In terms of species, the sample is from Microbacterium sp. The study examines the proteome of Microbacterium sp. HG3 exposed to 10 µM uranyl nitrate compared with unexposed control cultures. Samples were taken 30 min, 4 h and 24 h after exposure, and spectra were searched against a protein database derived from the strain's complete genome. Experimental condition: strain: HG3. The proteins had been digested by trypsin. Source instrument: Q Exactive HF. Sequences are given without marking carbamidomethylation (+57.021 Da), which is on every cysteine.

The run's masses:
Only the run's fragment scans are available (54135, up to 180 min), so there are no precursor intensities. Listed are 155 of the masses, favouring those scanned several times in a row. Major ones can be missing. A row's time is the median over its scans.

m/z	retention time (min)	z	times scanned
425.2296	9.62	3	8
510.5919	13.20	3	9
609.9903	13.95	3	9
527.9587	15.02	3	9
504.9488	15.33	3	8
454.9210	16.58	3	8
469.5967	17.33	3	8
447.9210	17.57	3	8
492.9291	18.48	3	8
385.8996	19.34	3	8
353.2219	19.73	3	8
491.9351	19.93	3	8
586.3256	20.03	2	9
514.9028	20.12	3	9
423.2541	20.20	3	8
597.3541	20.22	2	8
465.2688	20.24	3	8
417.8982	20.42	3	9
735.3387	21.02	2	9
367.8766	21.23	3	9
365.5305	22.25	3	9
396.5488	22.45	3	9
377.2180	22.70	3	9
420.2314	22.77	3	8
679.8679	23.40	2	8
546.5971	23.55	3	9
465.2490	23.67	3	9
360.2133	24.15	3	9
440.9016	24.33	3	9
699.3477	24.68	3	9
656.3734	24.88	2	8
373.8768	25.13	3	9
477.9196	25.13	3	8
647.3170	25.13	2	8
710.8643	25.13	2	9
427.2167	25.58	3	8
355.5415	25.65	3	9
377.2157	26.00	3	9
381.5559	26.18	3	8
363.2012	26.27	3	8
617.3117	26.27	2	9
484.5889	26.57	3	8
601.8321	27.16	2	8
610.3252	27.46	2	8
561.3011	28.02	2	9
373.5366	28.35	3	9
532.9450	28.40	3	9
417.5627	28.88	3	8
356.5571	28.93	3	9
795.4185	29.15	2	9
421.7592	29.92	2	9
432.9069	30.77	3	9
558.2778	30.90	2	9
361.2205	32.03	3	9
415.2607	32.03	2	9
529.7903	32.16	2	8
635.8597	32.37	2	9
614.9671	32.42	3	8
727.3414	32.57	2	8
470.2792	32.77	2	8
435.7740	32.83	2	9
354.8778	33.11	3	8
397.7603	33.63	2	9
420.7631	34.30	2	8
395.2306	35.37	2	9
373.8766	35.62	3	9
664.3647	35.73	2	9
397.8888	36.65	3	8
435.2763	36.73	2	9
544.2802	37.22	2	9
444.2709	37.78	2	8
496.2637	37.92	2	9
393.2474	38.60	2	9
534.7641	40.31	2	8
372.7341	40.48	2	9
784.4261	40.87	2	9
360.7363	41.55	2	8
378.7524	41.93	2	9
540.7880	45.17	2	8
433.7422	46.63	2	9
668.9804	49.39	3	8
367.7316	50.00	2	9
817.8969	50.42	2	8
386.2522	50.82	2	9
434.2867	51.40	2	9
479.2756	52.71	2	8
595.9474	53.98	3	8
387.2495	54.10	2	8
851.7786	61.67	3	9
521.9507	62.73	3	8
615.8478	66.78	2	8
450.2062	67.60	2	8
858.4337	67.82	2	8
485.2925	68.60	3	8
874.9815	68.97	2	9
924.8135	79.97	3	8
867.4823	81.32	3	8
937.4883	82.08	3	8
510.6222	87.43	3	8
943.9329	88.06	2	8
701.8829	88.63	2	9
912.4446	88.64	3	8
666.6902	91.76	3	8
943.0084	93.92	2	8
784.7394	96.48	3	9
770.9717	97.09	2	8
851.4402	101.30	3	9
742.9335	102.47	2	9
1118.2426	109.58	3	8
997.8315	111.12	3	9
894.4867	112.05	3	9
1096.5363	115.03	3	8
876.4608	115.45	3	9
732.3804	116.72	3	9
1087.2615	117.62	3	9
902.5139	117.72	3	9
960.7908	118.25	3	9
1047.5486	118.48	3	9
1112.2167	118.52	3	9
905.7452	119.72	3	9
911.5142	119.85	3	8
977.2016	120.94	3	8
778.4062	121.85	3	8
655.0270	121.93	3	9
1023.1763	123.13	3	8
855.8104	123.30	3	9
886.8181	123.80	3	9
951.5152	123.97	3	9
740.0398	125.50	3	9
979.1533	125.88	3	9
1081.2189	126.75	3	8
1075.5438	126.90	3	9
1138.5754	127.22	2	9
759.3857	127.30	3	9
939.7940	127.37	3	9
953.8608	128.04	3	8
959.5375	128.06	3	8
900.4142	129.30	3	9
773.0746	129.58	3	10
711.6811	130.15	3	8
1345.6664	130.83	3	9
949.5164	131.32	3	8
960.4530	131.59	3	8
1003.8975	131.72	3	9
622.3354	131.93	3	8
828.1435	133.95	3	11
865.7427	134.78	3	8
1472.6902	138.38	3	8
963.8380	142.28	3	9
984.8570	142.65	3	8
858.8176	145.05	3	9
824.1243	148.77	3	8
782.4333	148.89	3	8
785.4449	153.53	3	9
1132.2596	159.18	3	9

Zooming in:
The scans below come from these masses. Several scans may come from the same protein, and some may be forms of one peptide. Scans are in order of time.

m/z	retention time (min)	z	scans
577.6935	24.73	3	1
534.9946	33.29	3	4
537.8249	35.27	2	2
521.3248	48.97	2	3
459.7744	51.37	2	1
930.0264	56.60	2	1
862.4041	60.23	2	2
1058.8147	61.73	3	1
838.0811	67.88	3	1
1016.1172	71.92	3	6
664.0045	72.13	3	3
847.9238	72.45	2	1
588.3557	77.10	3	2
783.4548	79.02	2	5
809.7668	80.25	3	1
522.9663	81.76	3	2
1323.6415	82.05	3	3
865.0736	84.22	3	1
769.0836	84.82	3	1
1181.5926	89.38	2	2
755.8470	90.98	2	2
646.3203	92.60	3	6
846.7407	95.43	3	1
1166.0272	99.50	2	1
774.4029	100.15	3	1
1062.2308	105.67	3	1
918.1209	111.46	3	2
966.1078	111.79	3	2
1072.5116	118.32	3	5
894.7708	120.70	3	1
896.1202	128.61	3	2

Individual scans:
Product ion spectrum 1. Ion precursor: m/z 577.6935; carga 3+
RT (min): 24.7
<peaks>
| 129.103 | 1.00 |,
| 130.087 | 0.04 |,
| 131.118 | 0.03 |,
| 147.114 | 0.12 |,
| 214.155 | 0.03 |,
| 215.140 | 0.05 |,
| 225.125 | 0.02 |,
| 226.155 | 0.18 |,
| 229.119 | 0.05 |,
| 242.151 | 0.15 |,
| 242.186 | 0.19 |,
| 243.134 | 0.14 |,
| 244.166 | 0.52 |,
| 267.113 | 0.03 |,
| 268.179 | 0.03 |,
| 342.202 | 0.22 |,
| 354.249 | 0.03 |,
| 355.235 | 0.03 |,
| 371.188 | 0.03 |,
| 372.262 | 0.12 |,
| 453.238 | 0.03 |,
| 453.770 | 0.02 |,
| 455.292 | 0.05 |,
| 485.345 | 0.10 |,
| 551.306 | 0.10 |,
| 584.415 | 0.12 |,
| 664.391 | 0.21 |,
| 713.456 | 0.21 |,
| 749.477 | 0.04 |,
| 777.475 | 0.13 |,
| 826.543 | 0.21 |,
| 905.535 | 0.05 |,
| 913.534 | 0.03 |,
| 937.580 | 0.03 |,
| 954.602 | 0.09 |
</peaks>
Matches:
1) KRHEILQLEVLKPK, confident
Protein: ABC transporter ATP-binding protein (sufC, A0A4Y4BCS2, Microbacterium maritypicum)
Matched peaks: y1 147.11, y2 244.17, y3 372.26, y4 485.35, y5 584.42, y6 713.46, y7 826.54, y8 954.60, b4 551.31, b5 664.39, b6 777.48, b7 905.54, y1-H2O 129.10, y1-NH3 130.09, y2-H2O 226.16, y3-H2O 354.25, y3-NH3 355.24, y8-NH3 937.58, b2-NH3 268.18, a6 749.48, int(LQ-CO) 214.16, int(EI-CO) 215.14, int(EI-H2O) 225.13, int(EV) 229.12, int(LQ) 242.15, int(LK) 242.19, int(EI) 243.13, int(LEV) 342.20

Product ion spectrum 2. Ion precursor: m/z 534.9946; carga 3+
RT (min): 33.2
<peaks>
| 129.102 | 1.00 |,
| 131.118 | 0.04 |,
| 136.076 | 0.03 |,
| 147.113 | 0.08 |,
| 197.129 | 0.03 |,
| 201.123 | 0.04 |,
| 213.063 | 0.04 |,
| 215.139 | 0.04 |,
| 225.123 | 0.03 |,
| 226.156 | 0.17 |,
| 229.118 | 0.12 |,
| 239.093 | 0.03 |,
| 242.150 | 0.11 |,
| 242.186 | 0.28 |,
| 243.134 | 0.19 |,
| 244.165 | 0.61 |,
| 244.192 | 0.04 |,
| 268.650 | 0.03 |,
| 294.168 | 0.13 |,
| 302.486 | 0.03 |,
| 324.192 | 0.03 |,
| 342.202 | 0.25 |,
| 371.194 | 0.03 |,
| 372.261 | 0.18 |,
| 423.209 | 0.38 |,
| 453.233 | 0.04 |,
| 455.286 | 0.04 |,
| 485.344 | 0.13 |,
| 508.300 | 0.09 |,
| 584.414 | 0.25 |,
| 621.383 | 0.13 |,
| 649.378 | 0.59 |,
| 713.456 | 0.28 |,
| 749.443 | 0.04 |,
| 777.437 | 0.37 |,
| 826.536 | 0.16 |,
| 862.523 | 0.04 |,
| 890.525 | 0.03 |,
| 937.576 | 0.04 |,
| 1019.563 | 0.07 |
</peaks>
Against scan 1, this peptide measures about 128.10 Da lighter. Shared peaks include scan 1's y1, y2, y3, y4, y5, y6 and y7. Shifted by that mass: that scan's b4 to 423.21 (b3 here), b6 to 649.38 (b5 here), b7 to 777.44 (b6 here).
Matches:
1) RHEILQLEVLKPK, confident
Protein: ABC transporter ATP-binding protein (sufC, A0A4Y4BCS2, Microbacterium maritypicum)
Matched peaks: y1 147.11, y2 244.17, y3 372.26, y4 485.34, y5 584.41, y6 713.46, y7 826.54, b2 294.17, b3 423.21, b4²⁺ 268.65, b5 649.38, b6 777.44, b7 890.53, b8 1019.56, y1-H2O 129.10, y2-H2O 226.16, y8-NH3 937.58, a5 621.38, a6 749.44, a7 862.52, int(EV-CO) 201.12, int(EI-CO) 215.14, int(EI-H2O) 225.12, int(EV) 229.12, int(LQ) 242.15, int(LK) 242.19, int(EI) 243.13, int(LEV-H2O) 324.19, int(LEV) 342.20, int(QLE) 371.19, int(LEVL) 455.29

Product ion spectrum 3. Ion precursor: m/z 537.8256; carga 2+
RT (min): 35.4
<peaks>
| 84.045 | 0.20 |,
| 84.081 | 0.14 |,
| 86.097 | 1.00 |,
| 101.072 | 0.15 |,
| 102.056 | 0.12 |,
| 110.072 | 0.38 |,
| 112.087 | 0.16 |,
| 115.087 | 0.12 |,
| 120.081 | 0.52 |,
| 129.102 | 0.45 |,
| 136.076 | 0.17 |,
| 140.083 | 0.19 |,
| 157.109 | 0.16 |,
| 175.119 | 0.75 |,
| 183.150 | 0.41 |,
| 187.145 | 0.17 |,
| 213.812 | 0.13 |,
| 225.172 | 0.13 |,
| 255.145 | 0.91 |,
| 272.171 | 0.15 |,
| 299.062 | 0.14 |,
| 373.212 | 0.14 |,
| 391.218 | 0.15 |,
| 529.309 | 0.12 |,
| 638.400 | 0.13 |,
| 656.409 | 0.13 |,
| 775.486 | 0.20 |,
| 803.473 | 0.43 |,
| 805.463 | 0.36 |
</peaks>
Matches:
1) RITVVSFPR, confident
Protein: Transcriptional regulator (MLI01_27080, A0A4Y4BD37, Microbacterium maritypicum)
Matched peaks: y1 175.12, y2 272.17, y7 805.46, b6 656.41, b7 803.47, y1-H2O 157.11, y2-NH3 255.15, b6-H2O 638.40, a7 775.49, prec-NH3²⁺ 529.31, L/I immonium 86.10, R-NH3 immonium 112.09, F immonium 120.08

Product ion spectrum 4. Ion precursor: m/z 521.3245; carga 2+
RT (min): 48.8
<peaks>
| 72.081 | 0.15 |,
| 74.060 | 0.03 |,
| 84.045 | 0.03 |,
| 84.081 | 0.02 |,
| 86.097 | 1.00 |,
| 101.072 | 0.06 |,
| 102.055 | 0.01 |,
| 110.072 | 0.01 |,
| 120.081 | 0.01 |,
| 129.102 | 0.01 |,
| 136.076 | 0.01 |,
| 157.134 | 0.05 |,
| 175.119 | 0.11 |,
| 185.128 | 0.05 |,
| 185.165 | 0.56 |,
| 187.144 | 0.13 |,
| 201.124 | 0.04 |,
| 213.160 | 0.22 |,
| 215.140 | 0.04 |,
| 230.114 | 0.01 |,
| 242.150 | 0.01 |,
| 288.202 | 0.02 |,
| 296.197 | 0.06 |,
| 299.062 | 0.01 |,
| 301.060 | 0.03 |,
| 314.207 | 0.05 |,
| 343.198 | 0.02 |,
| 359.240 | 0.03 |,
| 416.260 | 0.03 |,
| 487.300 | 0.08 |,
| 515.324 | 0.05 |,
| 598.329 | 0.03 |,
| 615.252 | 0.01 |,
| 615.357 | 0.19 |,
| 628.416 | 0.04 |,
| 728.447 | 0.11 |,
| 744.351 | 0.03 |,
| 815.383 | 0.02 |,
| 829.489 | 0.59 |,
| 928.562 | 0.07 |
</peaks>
Matches:
1) IVTLQQALR, confident
Protein: Carbamoyl phosphate synthase large chain (carB, A0AAJ5VEA5, Microbacterium maritypicum)
Matched peaks: y1 175.12, y2 288.20, y3 359.24, y4 487.30, y5 615.36, y6 728.45, y7 829.49, y8 928.56, b2 213.16, b3 314.21, y5-NH3 598.33, b3-H2O 296.20, a2 185.17, int(AL-CO) 157.13, int(AL) 185.13, int(TL-CO) 187.14, int(VT) 201.12, int(TL) 215.14, int(LQ) 242.15, int(TLQ) 343.20, V immonium 72.08, T immonium 74.06, Q-NH3 immonium 84.05, L/I immonium 86.10, Q immonium 101.07

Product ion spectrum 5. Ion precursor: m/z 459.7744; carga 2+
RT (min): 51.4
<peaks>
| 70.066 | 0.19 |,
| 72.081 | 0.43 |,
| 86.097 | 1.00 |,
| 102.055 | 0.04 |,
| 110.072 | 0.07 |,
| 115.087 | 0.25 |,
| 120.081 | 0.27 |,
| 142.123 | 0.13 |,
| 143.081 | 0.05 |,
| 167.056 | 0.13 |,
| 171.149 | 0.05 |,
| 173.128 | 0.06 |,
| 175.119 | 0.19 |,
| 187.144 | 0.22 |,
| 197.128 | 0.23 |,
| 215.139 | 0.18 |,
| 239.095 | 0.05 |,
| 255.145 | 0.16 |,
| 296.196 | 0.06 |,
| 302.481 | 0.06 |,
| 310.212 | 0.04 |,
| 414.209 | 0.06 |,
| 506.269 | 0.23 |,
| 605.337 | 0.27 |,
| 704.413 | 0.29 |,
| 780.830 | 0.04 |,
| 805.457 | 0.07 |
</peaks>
Matches:
1) ITVVSFPR, confident
Protein: Transcriptional regulator (MLI01_27080, A0A4Y4BD37, Microbacterium maritypicum)
Matched peaks: y1 175.12, y4 506.27, y5 605.34, y6 704.41, y7 805.46, b2 215.14, y2-NH3 255.15, b2-H2O 197.13, b3-H2O 296.20, a2 187.14, P immonium 70.07, V immonium 72.08, L/I immonium 86.10, F immonium 120.08

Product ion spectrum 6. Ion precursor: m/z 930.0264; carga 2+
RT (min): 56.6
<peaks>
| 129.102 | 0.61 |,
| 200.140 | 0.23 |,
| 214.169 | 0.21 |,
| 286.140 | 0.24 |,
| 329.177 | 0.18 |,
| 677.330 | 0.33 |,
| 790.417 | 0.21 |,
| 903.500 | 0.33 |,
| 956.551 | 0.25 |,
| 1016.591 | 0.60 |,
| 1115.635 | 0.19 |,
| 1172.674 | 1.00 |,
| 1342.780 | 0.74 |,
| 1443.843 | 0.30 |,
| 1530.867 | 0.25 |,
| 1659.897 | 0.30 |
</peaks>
Matches:
1) AKESTGLGVLLITHYTR, confident
Protein: ABC transporter ATP-binding protein (sufC, A0A4Y4BCS2, Microbacterium maritypicum)
Matched peaks: y5 677.33, y6 790.42, y7 903.50, y8 1016.59, y9 1115.64, y10 1172.67, y12 1342.78, y13 1443.84, y14 1530.87, y15 1659.90, b2 200.14, b3 329.18, b10 956.55

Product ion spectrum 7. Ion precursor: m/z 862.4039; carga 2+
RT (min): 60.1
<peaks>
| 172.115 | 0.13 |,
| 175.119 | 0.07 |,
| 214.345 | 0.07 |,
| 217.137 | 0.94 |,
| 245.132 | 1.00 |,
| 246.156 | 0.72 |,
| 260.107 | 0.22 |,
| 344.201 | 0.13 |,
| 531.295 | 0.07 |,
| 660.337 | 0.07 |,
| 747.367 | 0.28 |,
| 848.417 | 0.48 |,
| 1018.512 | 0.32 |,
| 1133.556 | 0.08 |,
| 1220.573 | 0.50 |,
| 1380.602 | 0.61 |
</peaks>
Matches:
1) MLVCSDGLTSEVADAR, confident
Protein: Serine/threonine protein phosphatase (MLI01_16190, A0A4Y4B8X0, Microbacterium maritypicum)
Matched peaks: y1 175.12, y2 246.16, y5 531.30, y6 660.34, y7 747.37, y8 848.42, y10 1018.51, y11 1133.56, y12 1220.57, y13 1380.60, b2 245.13, b3 344.20, a2 217.14, int(VC) 260.11

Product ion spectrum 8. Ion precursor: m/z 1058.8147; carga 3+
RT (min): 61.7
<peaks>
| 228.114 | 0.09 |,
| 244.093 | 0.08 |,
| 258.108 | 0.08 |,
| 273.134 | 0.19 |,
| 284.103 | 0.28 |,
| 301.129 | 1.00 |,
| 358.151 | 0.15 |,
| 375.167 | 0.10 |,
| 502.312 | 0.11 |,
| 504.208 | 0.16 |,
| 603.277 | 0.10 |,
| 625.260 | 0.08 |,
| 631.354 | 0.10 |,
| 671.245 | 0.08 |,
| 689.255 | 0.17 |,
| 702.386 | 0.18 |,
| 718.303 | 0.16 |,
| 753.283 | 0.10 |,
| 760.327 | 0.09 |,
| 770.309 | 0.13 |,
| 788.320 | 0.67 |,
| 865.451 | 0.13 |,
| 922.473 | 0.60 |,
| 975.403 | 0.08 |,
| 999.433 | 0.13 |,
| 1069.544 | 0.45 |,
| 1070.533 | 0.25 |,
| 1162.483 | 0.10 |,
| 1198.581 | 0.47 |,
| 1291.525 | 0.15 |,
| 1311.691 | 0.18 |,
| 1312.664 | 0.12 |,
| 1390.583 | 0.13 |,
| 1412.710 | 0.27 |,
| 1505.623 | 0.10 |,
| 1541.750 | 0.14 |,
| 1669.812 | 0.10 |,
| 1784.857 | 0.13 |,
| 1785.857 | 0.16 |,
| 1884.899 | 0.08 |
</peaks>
Matches:
1) YHGTDDVPNYEVDQETLEFGYAEQARK, confident
Protein: Uncharacterized protein (F6W70_09220, A0A4Y4B7N7, Microbacterium maritypicum)
Matched peaks: y4 502.31, y5 631.35, y6 702.39, y7 865.45, y8 922.47, y9 1069.54, y10 1198.58, y11 1311.69, y12 1412.71, y13 1541.75, y14 1669.81, y15 1784.86, b2 301.13, b3 358.15, b6 689.26, b7 788.32, b9 999.43, b10 1162.48, b11 1291.53, b12 1390.58, b13 1505.62, b6-H2O 671.25, b7-H2O 770.31, a2 273.13, a7 760.33, int(DQ) 244.09, int(QE) 258.11, int(PNY) 375.17, int(PNYE) 504.21, int(PNYEV) 603.28, int(PNYEVD) 718.30, y15 iso1 1785.86

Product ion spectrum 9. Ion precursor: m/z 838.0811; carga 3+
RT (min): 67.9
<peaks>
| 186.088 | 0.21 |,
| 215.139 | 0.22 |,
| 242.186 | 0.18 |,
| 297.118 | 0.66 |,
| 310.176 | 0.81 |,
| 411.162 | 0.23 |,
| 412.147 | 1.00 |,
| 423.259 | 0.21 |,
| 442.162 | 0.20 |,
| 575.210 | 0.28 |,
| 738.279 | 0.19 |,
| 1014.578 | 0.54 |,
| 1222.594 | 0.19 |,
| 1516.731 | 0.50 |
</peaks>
Matches:
1) QGQDYYLKPMNCPMHILIYK, fairly confident
Matched peaks: y2 310.18, y3 423.26, y8 1014.58, y12 1516.73, b2 186.09, b3-NH3 297.12, b4-H2O 411.16, b4-NH3 412.15, b5-NH3 575.21, b6-NH3 738.28, int(LK) 242.19, int(DYY) 442.16

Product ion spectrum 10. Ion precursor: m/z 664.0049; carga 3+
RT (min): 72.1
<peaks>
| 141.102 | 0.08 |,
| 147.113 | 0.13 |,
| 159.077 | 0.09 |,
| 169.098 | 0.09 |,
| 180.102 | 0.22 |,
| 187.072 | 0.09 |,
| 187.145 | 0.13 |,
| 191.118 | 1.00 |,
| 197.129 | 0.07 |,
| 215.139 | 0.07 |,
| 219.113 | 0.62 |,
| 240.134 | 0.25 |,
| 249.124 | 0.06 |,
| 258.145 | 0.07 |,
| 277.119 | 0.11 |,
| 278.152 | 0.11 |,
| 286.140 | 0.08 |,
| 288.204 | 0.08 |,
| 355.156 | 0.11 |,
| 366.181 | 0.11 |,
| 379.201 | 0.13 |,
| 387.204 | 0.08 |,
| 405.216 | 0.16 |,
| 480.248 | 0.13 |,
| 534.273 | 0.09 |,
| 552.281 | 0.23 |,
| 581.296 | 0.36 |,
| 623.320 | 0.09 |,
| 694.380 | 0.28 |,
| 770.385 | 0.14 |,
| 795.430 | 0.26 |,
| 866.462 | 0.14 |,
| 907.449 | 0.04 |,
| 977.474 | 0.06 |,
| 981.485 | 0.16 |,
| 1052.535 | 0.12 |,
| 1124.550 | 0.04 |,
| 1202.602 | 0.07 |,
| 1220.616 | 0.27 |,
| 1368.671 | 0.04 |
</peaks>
Matches:
1) FAFEKFPAADATLTTTMK, confident
Protein: Carbamoyl phosphate synthase large chain (carB, A0AAJ5VEA5, Microbacterium maritypicum)
Matched peaks: y1 147.11, y2 278.15, y3 379.20, y4 480.25, y5 581.30, y6 694.38, y7 795.43, y8 866.46, y9 981.49, y10 1052.54, y12 1220.62, b2 219.11, b3 366.18, b5 623.32, b6 770.39, b10 1124.55, y12-H2O 1202.60, a2 191.12, int(PA-CO) 141.10, int(AD-CO) 159.08, int(PA) 169.10, int(AD) 187.07, int(TL-CO) 187.15, int(TL-H2O) 197.13, int(TL) 215.14, int(PAA) 240.13, int(FE-CO) 249.12, int(EK) 258.15, int(FE) 277.12, int(FPAA) 387.20, int(FEK) 405.22, int(FEKF) 552.28

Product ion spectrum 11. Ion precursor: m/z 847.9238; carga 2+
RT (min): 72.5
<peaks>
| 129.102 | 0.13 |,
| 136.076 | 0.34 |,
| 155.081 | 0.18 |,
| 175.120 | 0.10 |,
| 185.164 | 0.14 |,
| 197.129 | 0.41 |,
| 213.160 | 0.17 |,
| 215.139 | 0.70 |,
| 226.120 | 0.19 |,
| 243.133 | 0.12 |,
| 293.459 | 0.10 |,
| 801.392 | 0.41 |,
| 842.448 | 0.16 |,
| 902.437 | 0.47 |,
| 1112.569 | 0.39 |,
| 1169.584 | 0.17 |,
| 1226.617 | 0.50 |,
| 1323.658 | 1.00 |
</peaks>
Matches:
1) EIEPGGPLTYTGFASR, confident
Matched peaks: y1 175.12, y7 801.39, y8 902.44, y10 1112.57, y11 1169.58, y12 1226.62, y13 1323.66, b2 243.13, a2 215.14, int(PG) 155.08, Y immonium 136.08

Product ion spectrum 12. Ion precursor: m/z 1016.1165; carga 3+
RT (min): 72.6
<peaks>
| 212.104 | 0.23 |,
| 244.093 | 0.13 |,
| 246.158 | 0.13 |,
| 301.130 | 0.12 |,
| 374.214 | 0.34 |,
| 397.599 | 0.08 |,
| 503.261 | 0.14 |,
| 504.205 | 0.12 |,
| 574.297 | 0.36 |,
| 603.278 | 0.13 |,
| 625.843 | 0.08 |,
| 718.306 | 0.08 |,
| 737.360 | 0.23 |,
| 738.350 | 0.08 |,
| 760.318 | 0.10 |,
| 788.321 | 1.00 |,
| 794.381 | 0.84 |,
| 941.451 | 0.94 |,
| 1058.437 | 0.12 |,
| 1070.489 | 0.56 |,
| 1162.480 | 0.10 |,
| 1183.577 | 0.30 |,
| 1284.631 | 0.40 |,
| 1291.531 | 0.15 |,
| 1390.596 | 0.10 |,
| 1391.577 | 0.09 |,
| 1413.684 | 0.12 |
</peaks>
Relative to scan 8, this peptide measures about 128.09 Da lighter. Shared peaks include scan 8's b2, b7, b10, b11 and b12. Shifted by that mass: that scan's y4 to 374.21 (y3 here), y5 to 503.26 (y4 here), y6 to 574.30 (y5 here), y7 to 737.36 (y6 here), y8 to 794.38 (y7 here).
Matches:
1) YHGTDDVPNYEVDQETLEFGYAEQAR, confident
Protein: Uncharacterized protein (F6W70_09220, A0A4Y4B7N7, Microbacterium maritypicum)
Matched peaks: y2 246.16, y3 374.21, y4 503.26, y5 574.30, y6 737.36, y7 794.38, y8 941.45, y9 1070.49, y10 1183.58, y11 1284.63, y12 1413.68, b2 301.13, b7 788.32, b10 1162.48, b11 1291.53, b12 1390.60, int(PN) 212.10, int(DQ) 244.09, int(PNYEV) 603.28, int(PNYEVD) 718.31

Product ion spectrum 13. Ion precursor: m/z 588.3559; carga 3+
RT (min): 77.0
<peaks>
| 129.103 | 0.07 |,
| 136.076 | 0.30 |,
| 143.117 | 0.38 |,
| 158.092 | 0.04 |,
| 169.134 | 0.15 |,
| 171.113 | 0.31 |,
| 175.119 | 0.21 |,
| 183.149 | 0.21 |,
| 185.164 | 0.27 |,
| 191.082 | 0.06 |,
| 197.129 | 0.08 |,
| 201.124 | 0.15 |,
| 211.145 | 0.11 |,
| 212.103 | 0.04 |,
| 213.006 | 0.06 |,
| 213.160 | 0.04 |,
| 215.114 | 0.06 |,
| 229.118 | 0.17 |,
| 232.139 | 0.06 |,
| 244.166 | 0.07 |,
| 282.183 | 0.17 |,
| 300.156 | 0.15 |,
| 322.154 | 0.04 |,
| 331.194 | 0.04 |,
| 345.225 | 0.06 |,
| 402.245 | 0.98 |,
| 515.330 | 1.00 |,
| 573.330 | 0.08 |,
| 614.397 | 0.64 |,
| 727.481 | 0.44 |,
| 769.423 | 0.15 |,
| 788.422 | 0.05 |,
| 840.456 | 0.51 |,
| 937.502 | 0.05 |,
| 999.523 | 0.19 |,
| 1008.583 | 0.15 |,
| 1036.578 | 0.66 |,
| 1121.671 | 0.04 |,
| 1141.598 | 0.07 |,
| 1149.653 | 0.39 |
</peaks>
Matches:
1) VEVLRGDAPVLVIGLGR, confident
Protein: TrkA family potassium uptake protein (NMQ05_03625, A0ACD4B7L0, Microbacterium maritypicum)
Matched peaks: y1 175.12, y2 232.14, y3 345.23, y4 402.25, y5 515.33, y6 614.40, y7 727.48, b2 229.12, b7 769.42, b8 840.46, b9 937.50, b10 1036.58, b11 1149.65, y1-NH3 158.09, y2-NH3 215.11, a2 201.12, a10 1008.58, a11 1121.67, int(PV-CO) 169.13, int(VL-CO) 185.16, int(PV) 197.13, int(VL) 213.16
Likely co-fragmented peptide: GLELPIAAPNSQGELVR (3+), giving b2 171.11, b3 300.16, y7 788.42, y9 999.52, y11 1141.60

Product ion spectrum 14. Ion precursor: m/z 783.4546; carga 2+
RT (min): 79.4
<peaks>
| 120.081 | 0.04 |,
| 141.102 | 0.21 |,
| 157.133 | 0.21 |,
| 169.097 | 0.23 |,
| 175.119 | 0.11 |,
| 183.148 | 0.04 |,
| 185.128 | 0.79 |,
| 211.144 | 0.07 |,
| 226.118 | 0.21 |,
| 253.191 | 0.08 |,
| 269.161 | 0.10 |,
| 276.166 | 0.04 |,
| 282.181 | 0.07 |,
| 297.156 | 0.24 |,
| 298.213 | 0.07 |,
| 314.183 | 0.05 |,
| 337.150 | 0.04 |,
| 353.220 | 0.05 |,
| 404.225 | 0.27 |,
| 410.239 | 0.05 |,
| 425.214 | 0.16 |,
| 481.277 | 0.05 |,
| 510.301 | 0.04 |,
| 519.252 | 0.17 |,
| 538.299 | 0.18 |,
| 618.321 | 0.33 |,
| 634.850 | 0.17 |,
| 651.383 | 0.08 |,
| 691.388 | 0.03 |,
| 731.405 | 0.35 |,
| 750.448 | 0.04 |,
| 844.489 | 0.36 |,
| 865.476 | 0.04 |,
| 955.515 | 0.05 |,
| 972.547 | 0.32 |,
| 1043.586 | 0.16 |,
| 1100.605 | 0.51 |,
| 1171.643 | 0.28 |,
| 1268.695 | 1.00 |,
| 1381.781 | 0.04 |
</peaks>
Matches:
1) IALPAGAQLIVDTQR, tentative
2) LALPAGAQLIVDTQR, tentative
Protein: Uncharacterized protein (F6W70_09220, A0A4Y4B7N7, Microbacterium maritypicum)
Matched peaks (first sequence): y1 175.12, y3 404.23, y4 519.25, y5 618.32, y6 731.41, y7 844.49, y8 972.55, y9 1043.59, y10 1100.61, y11 1171.64, y12 1268.70, y12²⁺ 634.85, y13 1381.78, y13²⁺ 691.39, b2 185.13, b3 298.21, y8-NH3 955.52, a2 157.13, int(PA-CO) 141.10, int(PA) 169.10, int(LP-CO) 183.15, int(LP) 211.14, int(PAG) 226.12, int(ALP) 282.18, int(PAGA) 297.16, int(ALPA) 353.22, int(PAGAQ) 425.21, int(PAGAQL) 538.30

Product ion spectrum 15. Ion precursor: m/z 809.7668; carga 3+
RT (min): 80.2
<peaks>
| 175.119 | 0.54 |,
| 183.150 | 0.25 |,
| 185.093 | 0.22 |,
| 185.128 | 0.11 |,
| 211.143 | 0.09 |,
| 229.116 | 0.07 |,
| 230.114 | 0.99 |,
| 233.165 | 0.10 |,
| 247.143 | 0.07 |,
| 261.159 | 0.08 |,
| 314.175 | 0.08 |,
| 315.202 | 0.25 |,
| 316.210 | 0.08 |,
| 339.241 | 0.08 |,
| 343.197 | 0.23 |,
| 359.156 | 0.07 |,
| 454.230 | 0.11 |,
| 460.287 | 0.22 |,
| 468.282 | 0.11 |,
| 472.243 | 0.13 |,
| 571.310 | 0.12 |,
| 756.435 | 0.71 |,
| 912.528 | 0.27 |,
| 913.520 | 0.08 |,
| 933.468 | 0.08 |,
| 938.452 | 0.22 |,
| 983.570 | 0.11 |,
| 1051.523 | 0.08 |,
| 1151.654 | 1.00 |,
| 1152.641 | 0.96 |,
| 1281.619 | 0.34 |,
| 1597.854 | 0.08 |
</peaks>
Matches:
1) SAAIEVFLADGTTPAAGVPLKAGDR, fairly confident
Matched peaks: y1 175.12, y7 756.44, y9 912.53, y10 983.57, y12 1151.65, b3 230.11, b4 343.20, b5 472.24, b6 571.31, b5-H2O 454.23, a4 315.20, int(PL-CO) 183.15, int(AI) 185.13, int(PL) 211.14, int(FL-CO) 233.17, int(VF) 247.14, int(FL) 261.16, int(PLK) 339.24

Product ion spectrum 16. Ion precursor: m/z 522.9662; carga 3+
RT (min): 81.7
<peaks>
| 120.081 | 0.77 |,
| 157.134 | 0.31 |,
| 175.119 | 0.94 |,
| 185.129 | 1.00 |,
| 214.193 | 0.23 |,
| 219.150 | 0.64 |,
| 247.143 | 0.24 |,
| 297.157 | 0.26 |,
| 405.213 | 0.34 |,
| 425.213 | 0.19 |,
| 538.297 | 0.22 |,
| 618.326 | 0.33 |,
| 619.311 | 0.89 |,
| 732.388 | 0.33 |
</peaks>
Matches:
1) IALPAGAQLIVDTQ[+0.9840]R, tentative
2) LALPAGAQLIVDTQ[+0.9840]R, doubtful
Protein: Uncharacterized protein (F6W70_09220, A0A4Y4B7N7, Microbacterium maritypicum)
Matched peaks (first sequence): y1 175.12, y3 405.21, y5 619.31, y6 732.39, b2 185.13, a2 157.13, int(PAGA) 297.16, int(PAGAQ) 425.21, int(PAGAQL) 538.30

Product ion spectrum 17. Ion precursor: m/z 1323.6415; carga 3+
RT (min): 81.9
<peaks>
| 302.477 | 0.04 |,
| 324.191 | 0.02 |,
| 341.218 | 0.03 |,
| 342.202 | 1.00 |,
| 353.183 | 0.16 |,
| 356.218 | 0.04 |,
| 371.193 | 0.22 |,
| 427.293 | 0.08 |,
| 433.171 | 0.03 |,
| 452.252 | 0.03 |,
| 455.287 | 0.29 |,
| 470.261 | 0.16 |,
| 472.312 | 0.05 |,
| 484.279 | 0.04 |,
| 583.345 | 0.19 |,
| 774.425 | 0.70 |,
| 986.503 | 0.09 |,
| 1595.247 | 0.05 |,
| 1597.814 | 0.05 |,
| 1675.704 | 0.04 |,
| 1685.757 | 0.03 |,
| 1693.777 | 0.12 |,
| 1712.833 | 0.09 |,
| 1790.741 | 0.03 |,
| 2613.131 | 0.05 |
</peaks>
Matches:
1) VIELQPTPYGDCLYNLHQDDNNRLNPDGTGWVVR, tentative
Protein: Uncharacterized protein (F6W70_09220, A0A4Y4B7N7, Microbacterium maritypicum), if the peptide is right
Matched peaks: y7 774.43, y9 986.50, y14 1597.81, y15 1712.83, y29²⁺ 1693.78, b3 342.20, b4 455.29, b5 583.35, b3-H2O 324.19, a4 427.29, int(ELQ-H2O) 353.18, int(IEL) 356.22, int(ELQ) 371.19, int(PYGD) 433.17, int(IELQ) 484.28

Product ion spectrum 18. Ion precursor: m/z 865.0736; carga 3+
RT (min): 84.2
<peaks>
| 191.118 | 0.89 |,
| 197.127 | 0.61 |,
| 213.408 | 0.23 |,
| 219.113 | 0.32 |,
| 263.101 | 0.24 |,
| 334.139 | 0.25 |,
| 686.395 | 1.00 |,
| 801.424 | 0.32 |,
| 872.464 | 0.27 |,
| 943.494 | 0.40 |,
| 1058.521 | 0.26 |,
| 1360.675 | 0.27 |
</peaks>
Matches:
1) AFDPVYEGGRDWAADAADGAAQALR, fairly confident
Protein: Amidohydrolase family protein (PWF71_17160, A0AAJ6AQK0, Microbacterium maritypicum)
Matched peaks: y7 686.40, y8 801.42, y9 872.46, y10 943.49, y11 1058.52, b2 219.11, b3 334.14, a2 191.12, int(PV) 197.13, int(FD) 263.10

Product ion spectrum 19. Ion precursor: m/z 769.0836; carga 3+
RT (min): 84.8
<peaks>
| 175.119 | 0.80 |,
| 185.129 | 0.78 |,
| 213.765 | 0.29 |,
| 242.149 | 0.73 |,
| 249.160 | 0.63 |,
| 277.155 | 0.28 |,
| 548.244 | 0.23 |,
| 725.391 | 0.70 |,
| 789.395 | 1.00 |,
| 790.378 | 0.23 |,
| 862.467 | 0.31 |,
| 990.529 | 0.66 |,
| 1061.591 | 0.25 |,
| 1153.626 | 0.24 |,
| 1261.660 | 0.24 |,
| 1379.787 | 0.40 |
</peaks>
Matches:
1) ALGVDVVDRLDLLHGALPM[+15.9949]ER, fairly confident
Matched peaks: y1 175.12, y4 548.24, y7 789.40, b2 185.13, b3 242.15, b11 1153.63, b13 1379.79, y7-CH4SO 725.39

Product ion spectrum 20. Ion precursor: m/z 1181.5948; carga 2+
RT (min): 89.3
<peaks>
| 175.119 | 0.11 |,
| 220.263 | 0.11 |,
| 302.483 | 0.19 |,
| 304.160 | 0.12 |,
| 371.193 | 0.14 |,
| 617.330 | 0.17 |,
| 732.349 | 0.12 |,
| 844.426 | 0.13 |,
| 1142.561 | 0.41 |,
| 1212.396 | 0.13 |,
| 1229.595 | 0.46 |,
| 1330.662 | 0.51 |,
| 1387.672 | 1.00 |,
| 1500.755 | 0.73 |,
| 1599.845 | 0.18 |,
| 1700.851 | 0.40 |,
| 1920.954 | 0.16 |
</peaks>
Matches:
1) GIEAAGYTVLGTSPEAIDLAEER, confident
Protein: Carbamoyl phosphate synthase large chain (carB, A0AAJ5VEA5, Microbacterium maritypicum)
Matched peaks: y1 175.12, y2 304.16, y5 617.33, y6 732.35, y10 1142.56, y11 1229.60, y12 1330.66, y13 1387.67, y14 1500.76, y15 1599.85, y16 1700.85, y18 1920.95, b4 371.19, b9-H2O 844.43

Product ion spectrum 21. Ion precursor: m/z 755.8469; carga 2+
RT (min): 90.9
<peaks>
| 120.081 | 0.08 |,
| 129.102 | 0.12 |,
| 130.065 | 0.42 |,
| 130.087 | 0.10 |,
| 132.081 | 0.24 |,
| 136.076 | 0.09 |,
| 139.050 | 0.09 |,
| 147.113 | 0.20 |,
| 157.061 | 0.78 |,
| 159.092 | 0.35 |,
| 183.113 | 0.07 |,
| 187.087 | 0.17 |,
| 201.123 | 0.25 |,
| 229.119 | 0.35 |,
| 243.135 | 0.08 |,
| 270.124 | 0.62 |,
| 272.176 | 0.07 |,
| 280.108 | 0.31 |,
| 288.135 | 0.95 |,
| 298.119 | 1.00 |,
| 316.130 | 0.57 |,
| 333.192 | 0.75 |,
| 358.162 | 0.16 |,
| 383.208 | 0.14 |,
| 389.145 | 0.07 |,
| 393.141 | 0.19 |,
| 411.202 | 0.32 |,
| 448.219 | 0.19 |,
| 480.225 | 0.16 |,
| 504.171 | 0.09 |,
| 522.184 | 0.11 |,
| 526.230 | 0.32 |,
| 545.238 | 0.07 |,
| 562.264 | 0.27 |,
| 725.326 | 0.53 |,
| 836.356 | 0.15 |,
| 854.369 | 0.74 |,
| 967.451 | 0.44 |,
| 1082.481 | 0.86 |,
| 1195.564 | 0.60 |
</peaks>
Matches:
1) EWLDIEYNDWK, confident
Protein: Uncharacterized protein (F6W70_09220, A0A4Y4B7N7, Microbacterium maritypicum)
Matched peaks: y1 147.11, y2 333.19, y3 448.22, y4 562.26, y5 725.33, y6 854.37, y7 967.45, y8 1082.48, y9 1195.56, b2 316.13, y1-H2O 129.10, y1-NH3 130.09, y4-NH3 545.24, y6-H2O 836.36, b2-H2O 298.12, b3-H2O 411.20, b4-H2O 526.23, a2 288.14, int(LD-CO) 201.12, int(LD) 229.12, int(IE) 243.14, int(DIE) 358.16, int(YND) 393.14, int(EYND) 522.18, Y immonium 136.08, W immonium 159.09

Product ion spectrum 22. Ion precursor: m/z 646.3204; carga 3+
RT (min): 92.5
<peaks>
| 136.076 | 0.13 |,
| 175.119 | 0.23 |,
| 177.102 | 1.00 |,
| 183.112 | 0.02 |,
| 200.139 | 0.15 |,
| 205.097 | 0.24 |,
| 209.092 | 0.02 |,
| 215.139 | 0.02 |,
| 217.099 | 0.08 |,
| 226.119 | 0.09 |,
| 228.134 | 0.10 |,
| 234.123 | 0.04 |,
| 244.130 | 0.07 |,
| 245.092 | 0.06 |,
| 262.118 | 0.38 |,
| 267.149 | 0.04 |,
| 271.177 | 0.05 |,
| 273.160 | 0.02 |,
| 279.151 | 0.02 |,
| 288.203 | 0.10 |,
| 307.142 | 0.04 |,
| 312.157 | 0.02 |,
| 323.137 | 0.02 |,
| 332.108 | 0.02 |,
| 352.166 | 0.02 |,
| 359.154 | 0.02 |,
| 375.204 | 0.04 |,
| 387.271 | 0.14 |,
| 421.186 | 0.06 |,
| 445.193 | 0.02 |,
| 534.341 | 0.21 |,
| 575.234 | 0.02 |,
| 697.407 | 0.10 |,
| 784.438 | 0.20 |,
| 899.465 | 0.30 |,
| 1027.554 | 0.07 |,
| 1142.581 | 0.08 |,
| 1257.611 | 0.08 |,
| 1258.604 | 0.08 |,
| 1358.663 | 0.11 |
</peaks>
Matches:
1) GFFNLTDDKDSYFVLR, confident
Protein: Uncharacterized protein (F6W70_09220, A0A4Y4B7N7, Microbacterium maritypicum)
Matched peaks: y1 175.12, y2 288.20, y3 387.27, y4 534.34, y5 697.41, y6 784.44, y7 899.47, y8 1027.55, y9 1142.58, y10 1257.61, y11 1358.66, b2 205.10, b3 352.17, y2-NH3 271.18, a2 177.10, int(NL-CO) 200.14, int(LT) 215.14, int(NL) 228.13, int(FN-CO) 234.12, int(DK) 244.13, int(FN) 262.12, int(TDD) 332.11, int(DDK) 359.15, int(FNL) 375.20, int(LTDD) 445.19, Y immonium 136.08, y10 iso1 1258.60

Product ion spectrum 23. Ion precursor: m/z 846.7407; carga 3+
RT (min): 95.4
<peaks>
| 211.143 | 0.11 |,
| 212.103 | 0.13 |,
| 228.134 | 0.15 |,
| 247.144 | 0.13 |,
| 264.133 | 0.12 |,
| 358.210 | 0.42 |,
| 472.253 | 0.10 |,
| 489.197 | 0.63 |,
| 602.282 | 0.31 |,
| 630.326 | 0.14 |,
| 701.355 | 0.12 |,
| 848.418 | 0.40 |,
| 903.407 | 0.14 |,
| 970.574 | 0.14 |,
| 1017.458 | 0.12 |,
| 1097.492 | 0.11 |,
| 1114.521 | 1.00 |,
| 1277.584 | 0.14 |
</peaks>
Matches:
1) SVPFEDIVFVQYPNGTDSANPNK, fairly confident
Protein: Transcriptional regulator (MLI01_27080, A0A4Y4BD37, Microbacterium maritypicum)
Matched peaks: y3 358.21, y4 472.25, y6 630.33, y9 903.41, y10 1017.46, y11 1114.52, y12 1277.58, y11-NH3 1097.49, int(PN) 212.10, int(VQ) 228.13, int(VF) 247.14, int(PFED) 489.20, int(PFEDI) 602.28, int(PFEDIV) 701.36

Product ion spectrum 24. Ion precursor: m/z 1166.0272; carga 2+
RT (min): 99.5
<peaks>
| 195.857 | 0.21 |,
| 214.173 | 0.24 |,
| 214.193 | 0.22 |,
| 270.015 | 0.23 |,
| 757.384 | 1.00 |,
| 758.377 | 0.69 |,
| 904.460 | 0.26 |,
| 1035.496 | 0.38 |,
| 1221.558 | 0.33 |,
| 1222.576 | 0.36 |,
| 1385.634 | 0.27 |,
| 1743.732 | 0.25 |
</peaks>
Matches:
1) AIGASSTGDADYWMFPAELGDR picked at isotope +1, tentative
Protein: Serine/threonine protein phosphatase (MLI01_16190, A0A4Y4B8X0, Microbacterium maritypicum), if the peptide is right
Matched peaks: y7 757.38, y8 904.46, y9 1035.50, y10 1221.56

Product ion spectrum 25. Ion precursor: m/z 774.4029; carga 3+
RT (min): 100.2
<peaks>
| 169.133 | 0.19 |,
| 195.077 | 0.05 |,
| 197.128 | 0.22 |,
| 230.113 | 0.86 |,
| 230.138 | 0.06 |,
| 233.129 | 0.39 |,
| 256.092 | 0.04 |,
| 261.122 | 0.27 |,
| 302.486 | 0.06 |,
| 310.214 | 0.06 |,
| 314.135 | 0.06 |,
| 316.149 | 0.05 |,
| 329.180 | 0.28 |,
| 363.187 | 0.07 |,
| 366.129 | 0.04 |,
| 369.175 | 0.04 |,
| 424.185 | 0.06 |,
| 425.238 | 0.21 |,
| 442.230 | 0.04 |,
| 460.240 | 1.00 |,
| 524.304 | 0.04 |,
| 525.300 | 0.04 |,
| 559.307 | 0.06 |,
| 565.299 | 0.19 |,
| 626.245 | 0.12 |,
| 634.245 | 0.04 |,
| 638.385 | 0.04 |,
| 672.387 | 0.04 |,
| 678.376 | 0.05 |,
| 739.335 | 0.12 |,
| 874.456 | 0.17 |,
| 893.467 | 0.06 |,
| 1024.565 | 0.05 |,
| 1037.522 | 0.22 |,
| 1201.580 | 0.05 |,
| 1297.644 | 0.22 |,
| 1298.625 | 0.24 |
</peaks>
Matches:
1) TQVPVLDGTLPYYSDLVPSEK, confident
Matched peaks: y3 363.19, y4 460.24, y5 559.31, y6 672.39, y8 874.46, y9 1037.52, y11 1297.64, b2 230.11, b3 329.18, b5 525.30, b6 638.39, b10 1024.57, y4-H2O 442.23, b9-H2O 893.47, int(VP-CO) 169.13, int(VP) 197.13, int(PY-CO) 233.13, int(PY) 261.12, int(PVL) 310.21, int(PSE) 314.14, int(SDL) 316.15, int(YSD) 366.13, int(PYY) 424.19, int(PVLD) 425.24, int(PYYSD) 626.25

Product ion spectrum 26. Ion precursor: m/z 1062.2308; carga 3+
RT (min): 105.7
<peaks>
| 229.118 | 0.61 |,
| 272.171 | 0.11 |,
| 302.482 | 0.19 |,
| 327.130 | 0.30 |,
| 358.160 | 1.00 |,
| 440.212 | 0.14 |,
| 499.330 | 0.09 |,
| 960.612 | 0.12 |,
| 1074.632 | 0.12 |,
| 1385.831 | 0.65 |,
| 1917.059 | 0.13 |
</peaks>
Matches:
1) LDEIPNDITGVTPASFEPTLDYVVVKVPR, fairly confident
Protein: Carbamoyl phosphate synthase large chain (carB, A0AAJ5VEA5, Microbacterium maritypicum)
Matched peaks: y2 272.17, y4 499.33, y9 1074.63, y12 1385.83, y17 1917.06, b2 229.12, b3 358.16, int(PND) 327.13, int(IPND) 440.21

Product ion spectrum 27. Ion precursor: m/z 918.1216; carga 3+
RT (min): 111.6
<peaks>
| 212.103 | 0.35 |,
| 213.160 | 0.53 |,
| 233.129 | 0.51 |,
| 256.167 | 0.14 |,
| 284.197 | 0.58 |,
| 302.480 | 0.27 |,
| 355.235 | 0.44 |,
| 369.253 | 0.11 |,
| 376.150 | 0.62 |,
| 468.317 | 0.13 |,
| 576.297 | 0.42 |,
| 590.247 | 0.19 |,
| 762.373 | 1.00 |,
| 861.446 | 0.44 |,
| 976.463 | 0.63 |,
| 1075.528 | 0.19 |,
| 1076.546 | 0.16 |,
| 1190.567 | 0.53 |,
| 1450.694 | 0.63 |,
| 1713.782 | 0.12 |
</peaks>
Matches:
1) VLAAIGTTNAQFDPYDVDVWMNGVR, fairly confident
Matched peaks: y5 576.30, y6 762.37, y7 861.45, y8 976.46, y9 1075.53, y10 1190.57, y12 1450.69, b2 213.16, b3 284.20, b4 355.24, b5 468.32, int(LAA) 256.17, int(LAAI) 369.25, int(DPY) 376.15, int(PYDVD) 590.25

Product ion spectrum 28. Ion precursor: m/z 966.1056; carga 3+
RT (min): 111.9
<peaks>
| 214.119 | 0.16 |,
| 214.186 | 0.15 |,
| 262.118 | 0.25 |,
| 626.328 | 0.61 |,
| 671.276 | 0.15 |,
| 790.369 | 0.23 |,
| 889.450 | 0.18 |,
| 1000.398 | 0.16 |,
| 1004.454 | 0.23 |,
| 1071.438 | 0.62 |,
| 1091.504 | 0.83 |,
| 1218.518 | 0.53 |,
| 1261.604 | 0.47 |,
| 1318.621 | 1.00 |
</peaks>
Matches: none found
Seems to contain ions of: GDFDHVAEQAFFNVGGISDVEEQWAK (3+), giving b6 671.28, y6 790.37, y9 1091.50, y11 1261.60, y12 1318.62

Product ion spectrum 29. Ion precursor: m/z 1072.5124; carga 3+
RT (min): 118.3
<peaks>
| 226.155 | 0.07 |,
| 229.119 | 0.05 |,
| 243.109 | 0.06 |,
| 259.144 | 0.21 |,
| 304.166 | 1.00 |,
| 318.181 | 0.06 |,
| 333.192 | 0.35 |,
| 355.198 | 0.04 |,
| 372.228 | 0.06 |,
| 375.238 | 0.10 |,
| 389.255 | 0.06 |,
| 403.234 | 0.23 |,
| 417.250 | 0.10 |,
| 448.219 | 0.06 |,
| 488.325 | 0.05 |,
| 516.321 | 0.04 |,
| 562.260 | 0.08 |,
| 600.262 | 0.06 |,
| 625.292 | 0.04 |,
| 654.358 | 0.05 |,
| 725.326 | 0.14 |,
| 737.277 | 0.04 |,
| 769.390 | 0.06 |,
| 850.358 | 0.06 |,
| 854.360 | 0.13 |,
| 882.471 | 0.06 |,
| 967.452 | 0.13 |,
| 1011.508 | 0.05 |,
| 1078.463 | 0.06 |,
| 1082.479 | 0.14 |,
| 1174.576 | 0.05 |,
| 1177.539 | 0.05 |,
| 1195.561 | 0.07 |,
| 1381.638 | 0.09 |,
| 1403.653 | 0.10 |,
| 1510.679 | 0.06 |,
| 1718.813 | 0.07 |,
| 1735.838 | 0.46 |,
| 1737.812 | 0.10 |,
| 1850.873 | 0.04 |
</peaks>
Compared with scan 21, the neutral mass is about 1704.84 Da heavier. The peaks in common include scan 21's y2, y3, y4, y5, y6, y7, y8 and y9.
Matches:
1) GFVVLDSYNQELDPKEWLDIEYNDWK, confident
Protein: Uncharacterized protein (F6W70_09220, A0A4Y4B7N7, Microbacterium maritypicum)
Matched peaks: y2 333.19, y3 448.22, y4 562.26, y5 725.33, y6 854.36, y7 967.45, y8 1082.48, y9 1195.56, y10 1381.64, y11 1510.68, y13 1735.84, y14 1850.87, b3 304.17, b4 403.23, b5 516.32, y9-H2O 1177.54, y13-NH3 1718.81, a4 375.24, a5 488.33, int(PK) 226.16, int(LD) 229.12, int(NQ) 243.11, int(PKE) 355.20, int(PKEWL) 654.36, int(PKEWLD) 769.39

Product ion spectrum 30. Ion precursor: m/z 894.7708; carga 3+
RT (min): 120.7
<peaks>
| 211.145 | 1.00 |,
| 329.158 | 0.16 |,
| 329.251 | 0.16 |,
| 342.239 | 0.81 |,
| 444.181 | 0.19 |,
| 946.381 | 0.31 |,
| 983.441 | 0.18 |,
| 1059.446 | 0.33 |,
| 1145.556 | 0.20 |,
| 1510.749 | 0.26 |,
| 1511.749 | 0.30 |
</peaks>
Matches:
1) GRDDGWMAGLLPSDDRTPVDWPIL, tentative
Matched peaks: y3 342.24, y13 1510.75, b3 329.16, b4 444.18, b9 946.38, int(LP) 211.15, y13 iso1 1511.75

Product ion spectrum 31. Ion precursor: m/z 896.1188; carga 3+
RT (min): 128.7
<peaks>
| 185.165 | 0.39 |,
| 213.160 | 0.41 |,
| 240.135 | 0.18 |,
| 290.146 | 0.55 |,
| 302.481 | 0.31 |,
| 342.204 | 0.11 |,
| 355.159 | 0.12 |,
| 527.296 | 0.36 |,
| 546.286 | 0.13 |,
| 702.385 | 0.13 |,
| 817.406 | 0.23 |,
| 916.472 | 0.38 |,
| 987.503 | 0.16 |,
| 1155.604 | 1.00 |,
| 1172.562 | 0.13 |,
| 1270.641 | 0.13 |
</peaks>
Matches:
1) IVFADVEEDTALIDPAAVDALIDDR, fairly confident
Matched peaks: y2 290.15, y6 702.39, y7 817.41, y8 916.47, y9 987.50, y11 1155.60, y12 1270.64, b2 213.16, b5 546.29, b11-H2O 1172.56, a2 185.17, int(PAA) 240.14, int(LID) 342.20, int(DPAA) 355.16

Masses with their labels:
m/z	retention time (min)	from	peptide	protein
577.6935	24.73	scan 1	KRHEILQLEVLKPK	sufC
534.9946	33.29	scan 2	RHEILQLEVLKPK	sufC
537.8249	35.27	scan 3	RITVVSFPR	Transcriptional regulator (A0A4Y4BD37)
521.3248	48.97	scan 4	IVTLQQALR	carB
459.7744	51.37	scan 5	ITVVSFPR	Transcriptional regulator (A0A4Y4BD37)
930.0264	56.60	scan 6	AKESTGLGVLLITHYTR	sufC
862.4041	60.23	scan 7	MLVCSDGLTSEVADAR	Serine/threonine protein phosphatase (A0A4Y4B8X0)
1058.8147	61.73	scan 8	YHGTDDVPNYEVDQETLEFGYAEQARK	Uncharacterized protein (A0A4Y4B7N7)
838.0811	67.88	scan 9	QGQDYYLKPMNCPMHILIYK	-
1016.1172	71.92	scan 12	YHGTDDVPNYEVDQETLEFGYAEQAR	Uncharacterized protein (A0A4Y4B7N7)
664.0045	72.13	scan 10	FAFEKFPAADATLTTTMK	carB
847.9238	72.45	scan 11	EIEPGGPLTYTGFASR	-
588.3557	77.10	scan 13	VEVLRGDAPVLVIGLGR	TrkA family potassium uptake protein (A0ACD4B7L0)
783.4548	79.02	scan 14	IALPAGAQLIVDTQR (I or L uncertain)	Uncharacterized protein (A0A4Y4B7N7)
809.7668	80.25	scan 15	SAAIEVFLADGTTPAAGVPLKAGDR	-
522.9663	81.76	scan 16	IALPAGAQLIVDTQ[+0.9840]R (I or L uncertain)	Uncharacterized protein (A0A4Y4B7N7)
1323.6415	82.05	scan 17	VIELQPTPYGDCLYNLHQDDNNRLNPDGTGWVVR (uncertain)	Uncharacterized protein (A0A4Y4B7N7), if the peptide is right
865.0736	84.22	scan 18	AFDPVYEGGRDWAADAADGAAQALR	Amidohydrolase family protein (A0AAJ6AQK0)
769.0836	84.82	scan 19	ALGVDVVDRLDLLHGALPM[+15.9949]ER	-
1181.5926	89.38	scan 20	GIEAAGYTVLGTSPEAIDLAEER	carB
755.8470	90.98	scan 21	EWLDIEYNDWK	Uncharacterized protein (A0A4Y4B7N7)
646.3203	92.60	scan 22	GFFNLTDDKDSYFVLR	Uncharacterized protein (A0A4Y4B7N7)
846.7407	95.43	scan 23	SVPFEDIVFVQYPNGTDSANPNK	Transcriptional regulator (A0A4Y4BD37)
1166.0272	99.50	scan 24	AIGASSTGDADYWMFPAELGDR picked at isotope +1 (uncertain)	Serine/threonine protein phosphatase (A0A4Y4B8X0), if the peptide is right
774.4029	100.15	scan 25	TQVPVLDGTLPYYSDLVPSEK	-
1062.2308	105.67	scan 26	LDEIPNDITGVTPASFEPTLDYVVVKVPR	carB
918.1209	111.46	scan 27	VLAAIGTTNAQFDPYDVDVWMNGVR	-
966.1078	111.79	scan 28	unknown	-
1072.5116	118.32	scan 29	GFVVLDSYNQELDPKEWLDIEYNDWK	Uncharacterized protein (A0A4Y4B7N7)
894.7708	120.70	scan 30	GRDDGWMAGLLPSDDRTPVDWPIL (uncertain)	-
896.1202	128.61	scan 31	IVFADVEEDTALIDPAAVDALIDDR	-

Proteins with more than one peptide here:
- Scans 1, 2 and 6: 3 peptides of ABC transporter ATP-binding protein (sufC, A0A4Y4BCS2, Microbacterium maritypicum). These scans cover residues 154-167 and 193-209 of its 256 residues.
- Scans 3, 5 and 23: 3 peptides of Transcriptional regulator (MLI01_27080, A0A4Y4BD37, Microbacterium maritypicum). These scans cover residues 126-134 and 310-332 of its 417 residues.
- Scans 4, 10, 20 and 26: 4 peptides of Carbamoyl phosphate synthase large chain (carB, A0AAJ5VEA5, Microbacterium maritypicum). These scans cover residues 332-378, 432-440 and 650-672 of its 1095 residues.
- Scans 8, 12, 14, 16, 21, 22 and 29: 6 peptides of Uncharacterized protein (F6W70_09220, A0A4Y4B7N7, Microbacterium maritypicum). These scans cover residues 13-38, 135-150, 162-176 and 209-235 of its 257 residues. Scan 17 may belong here too.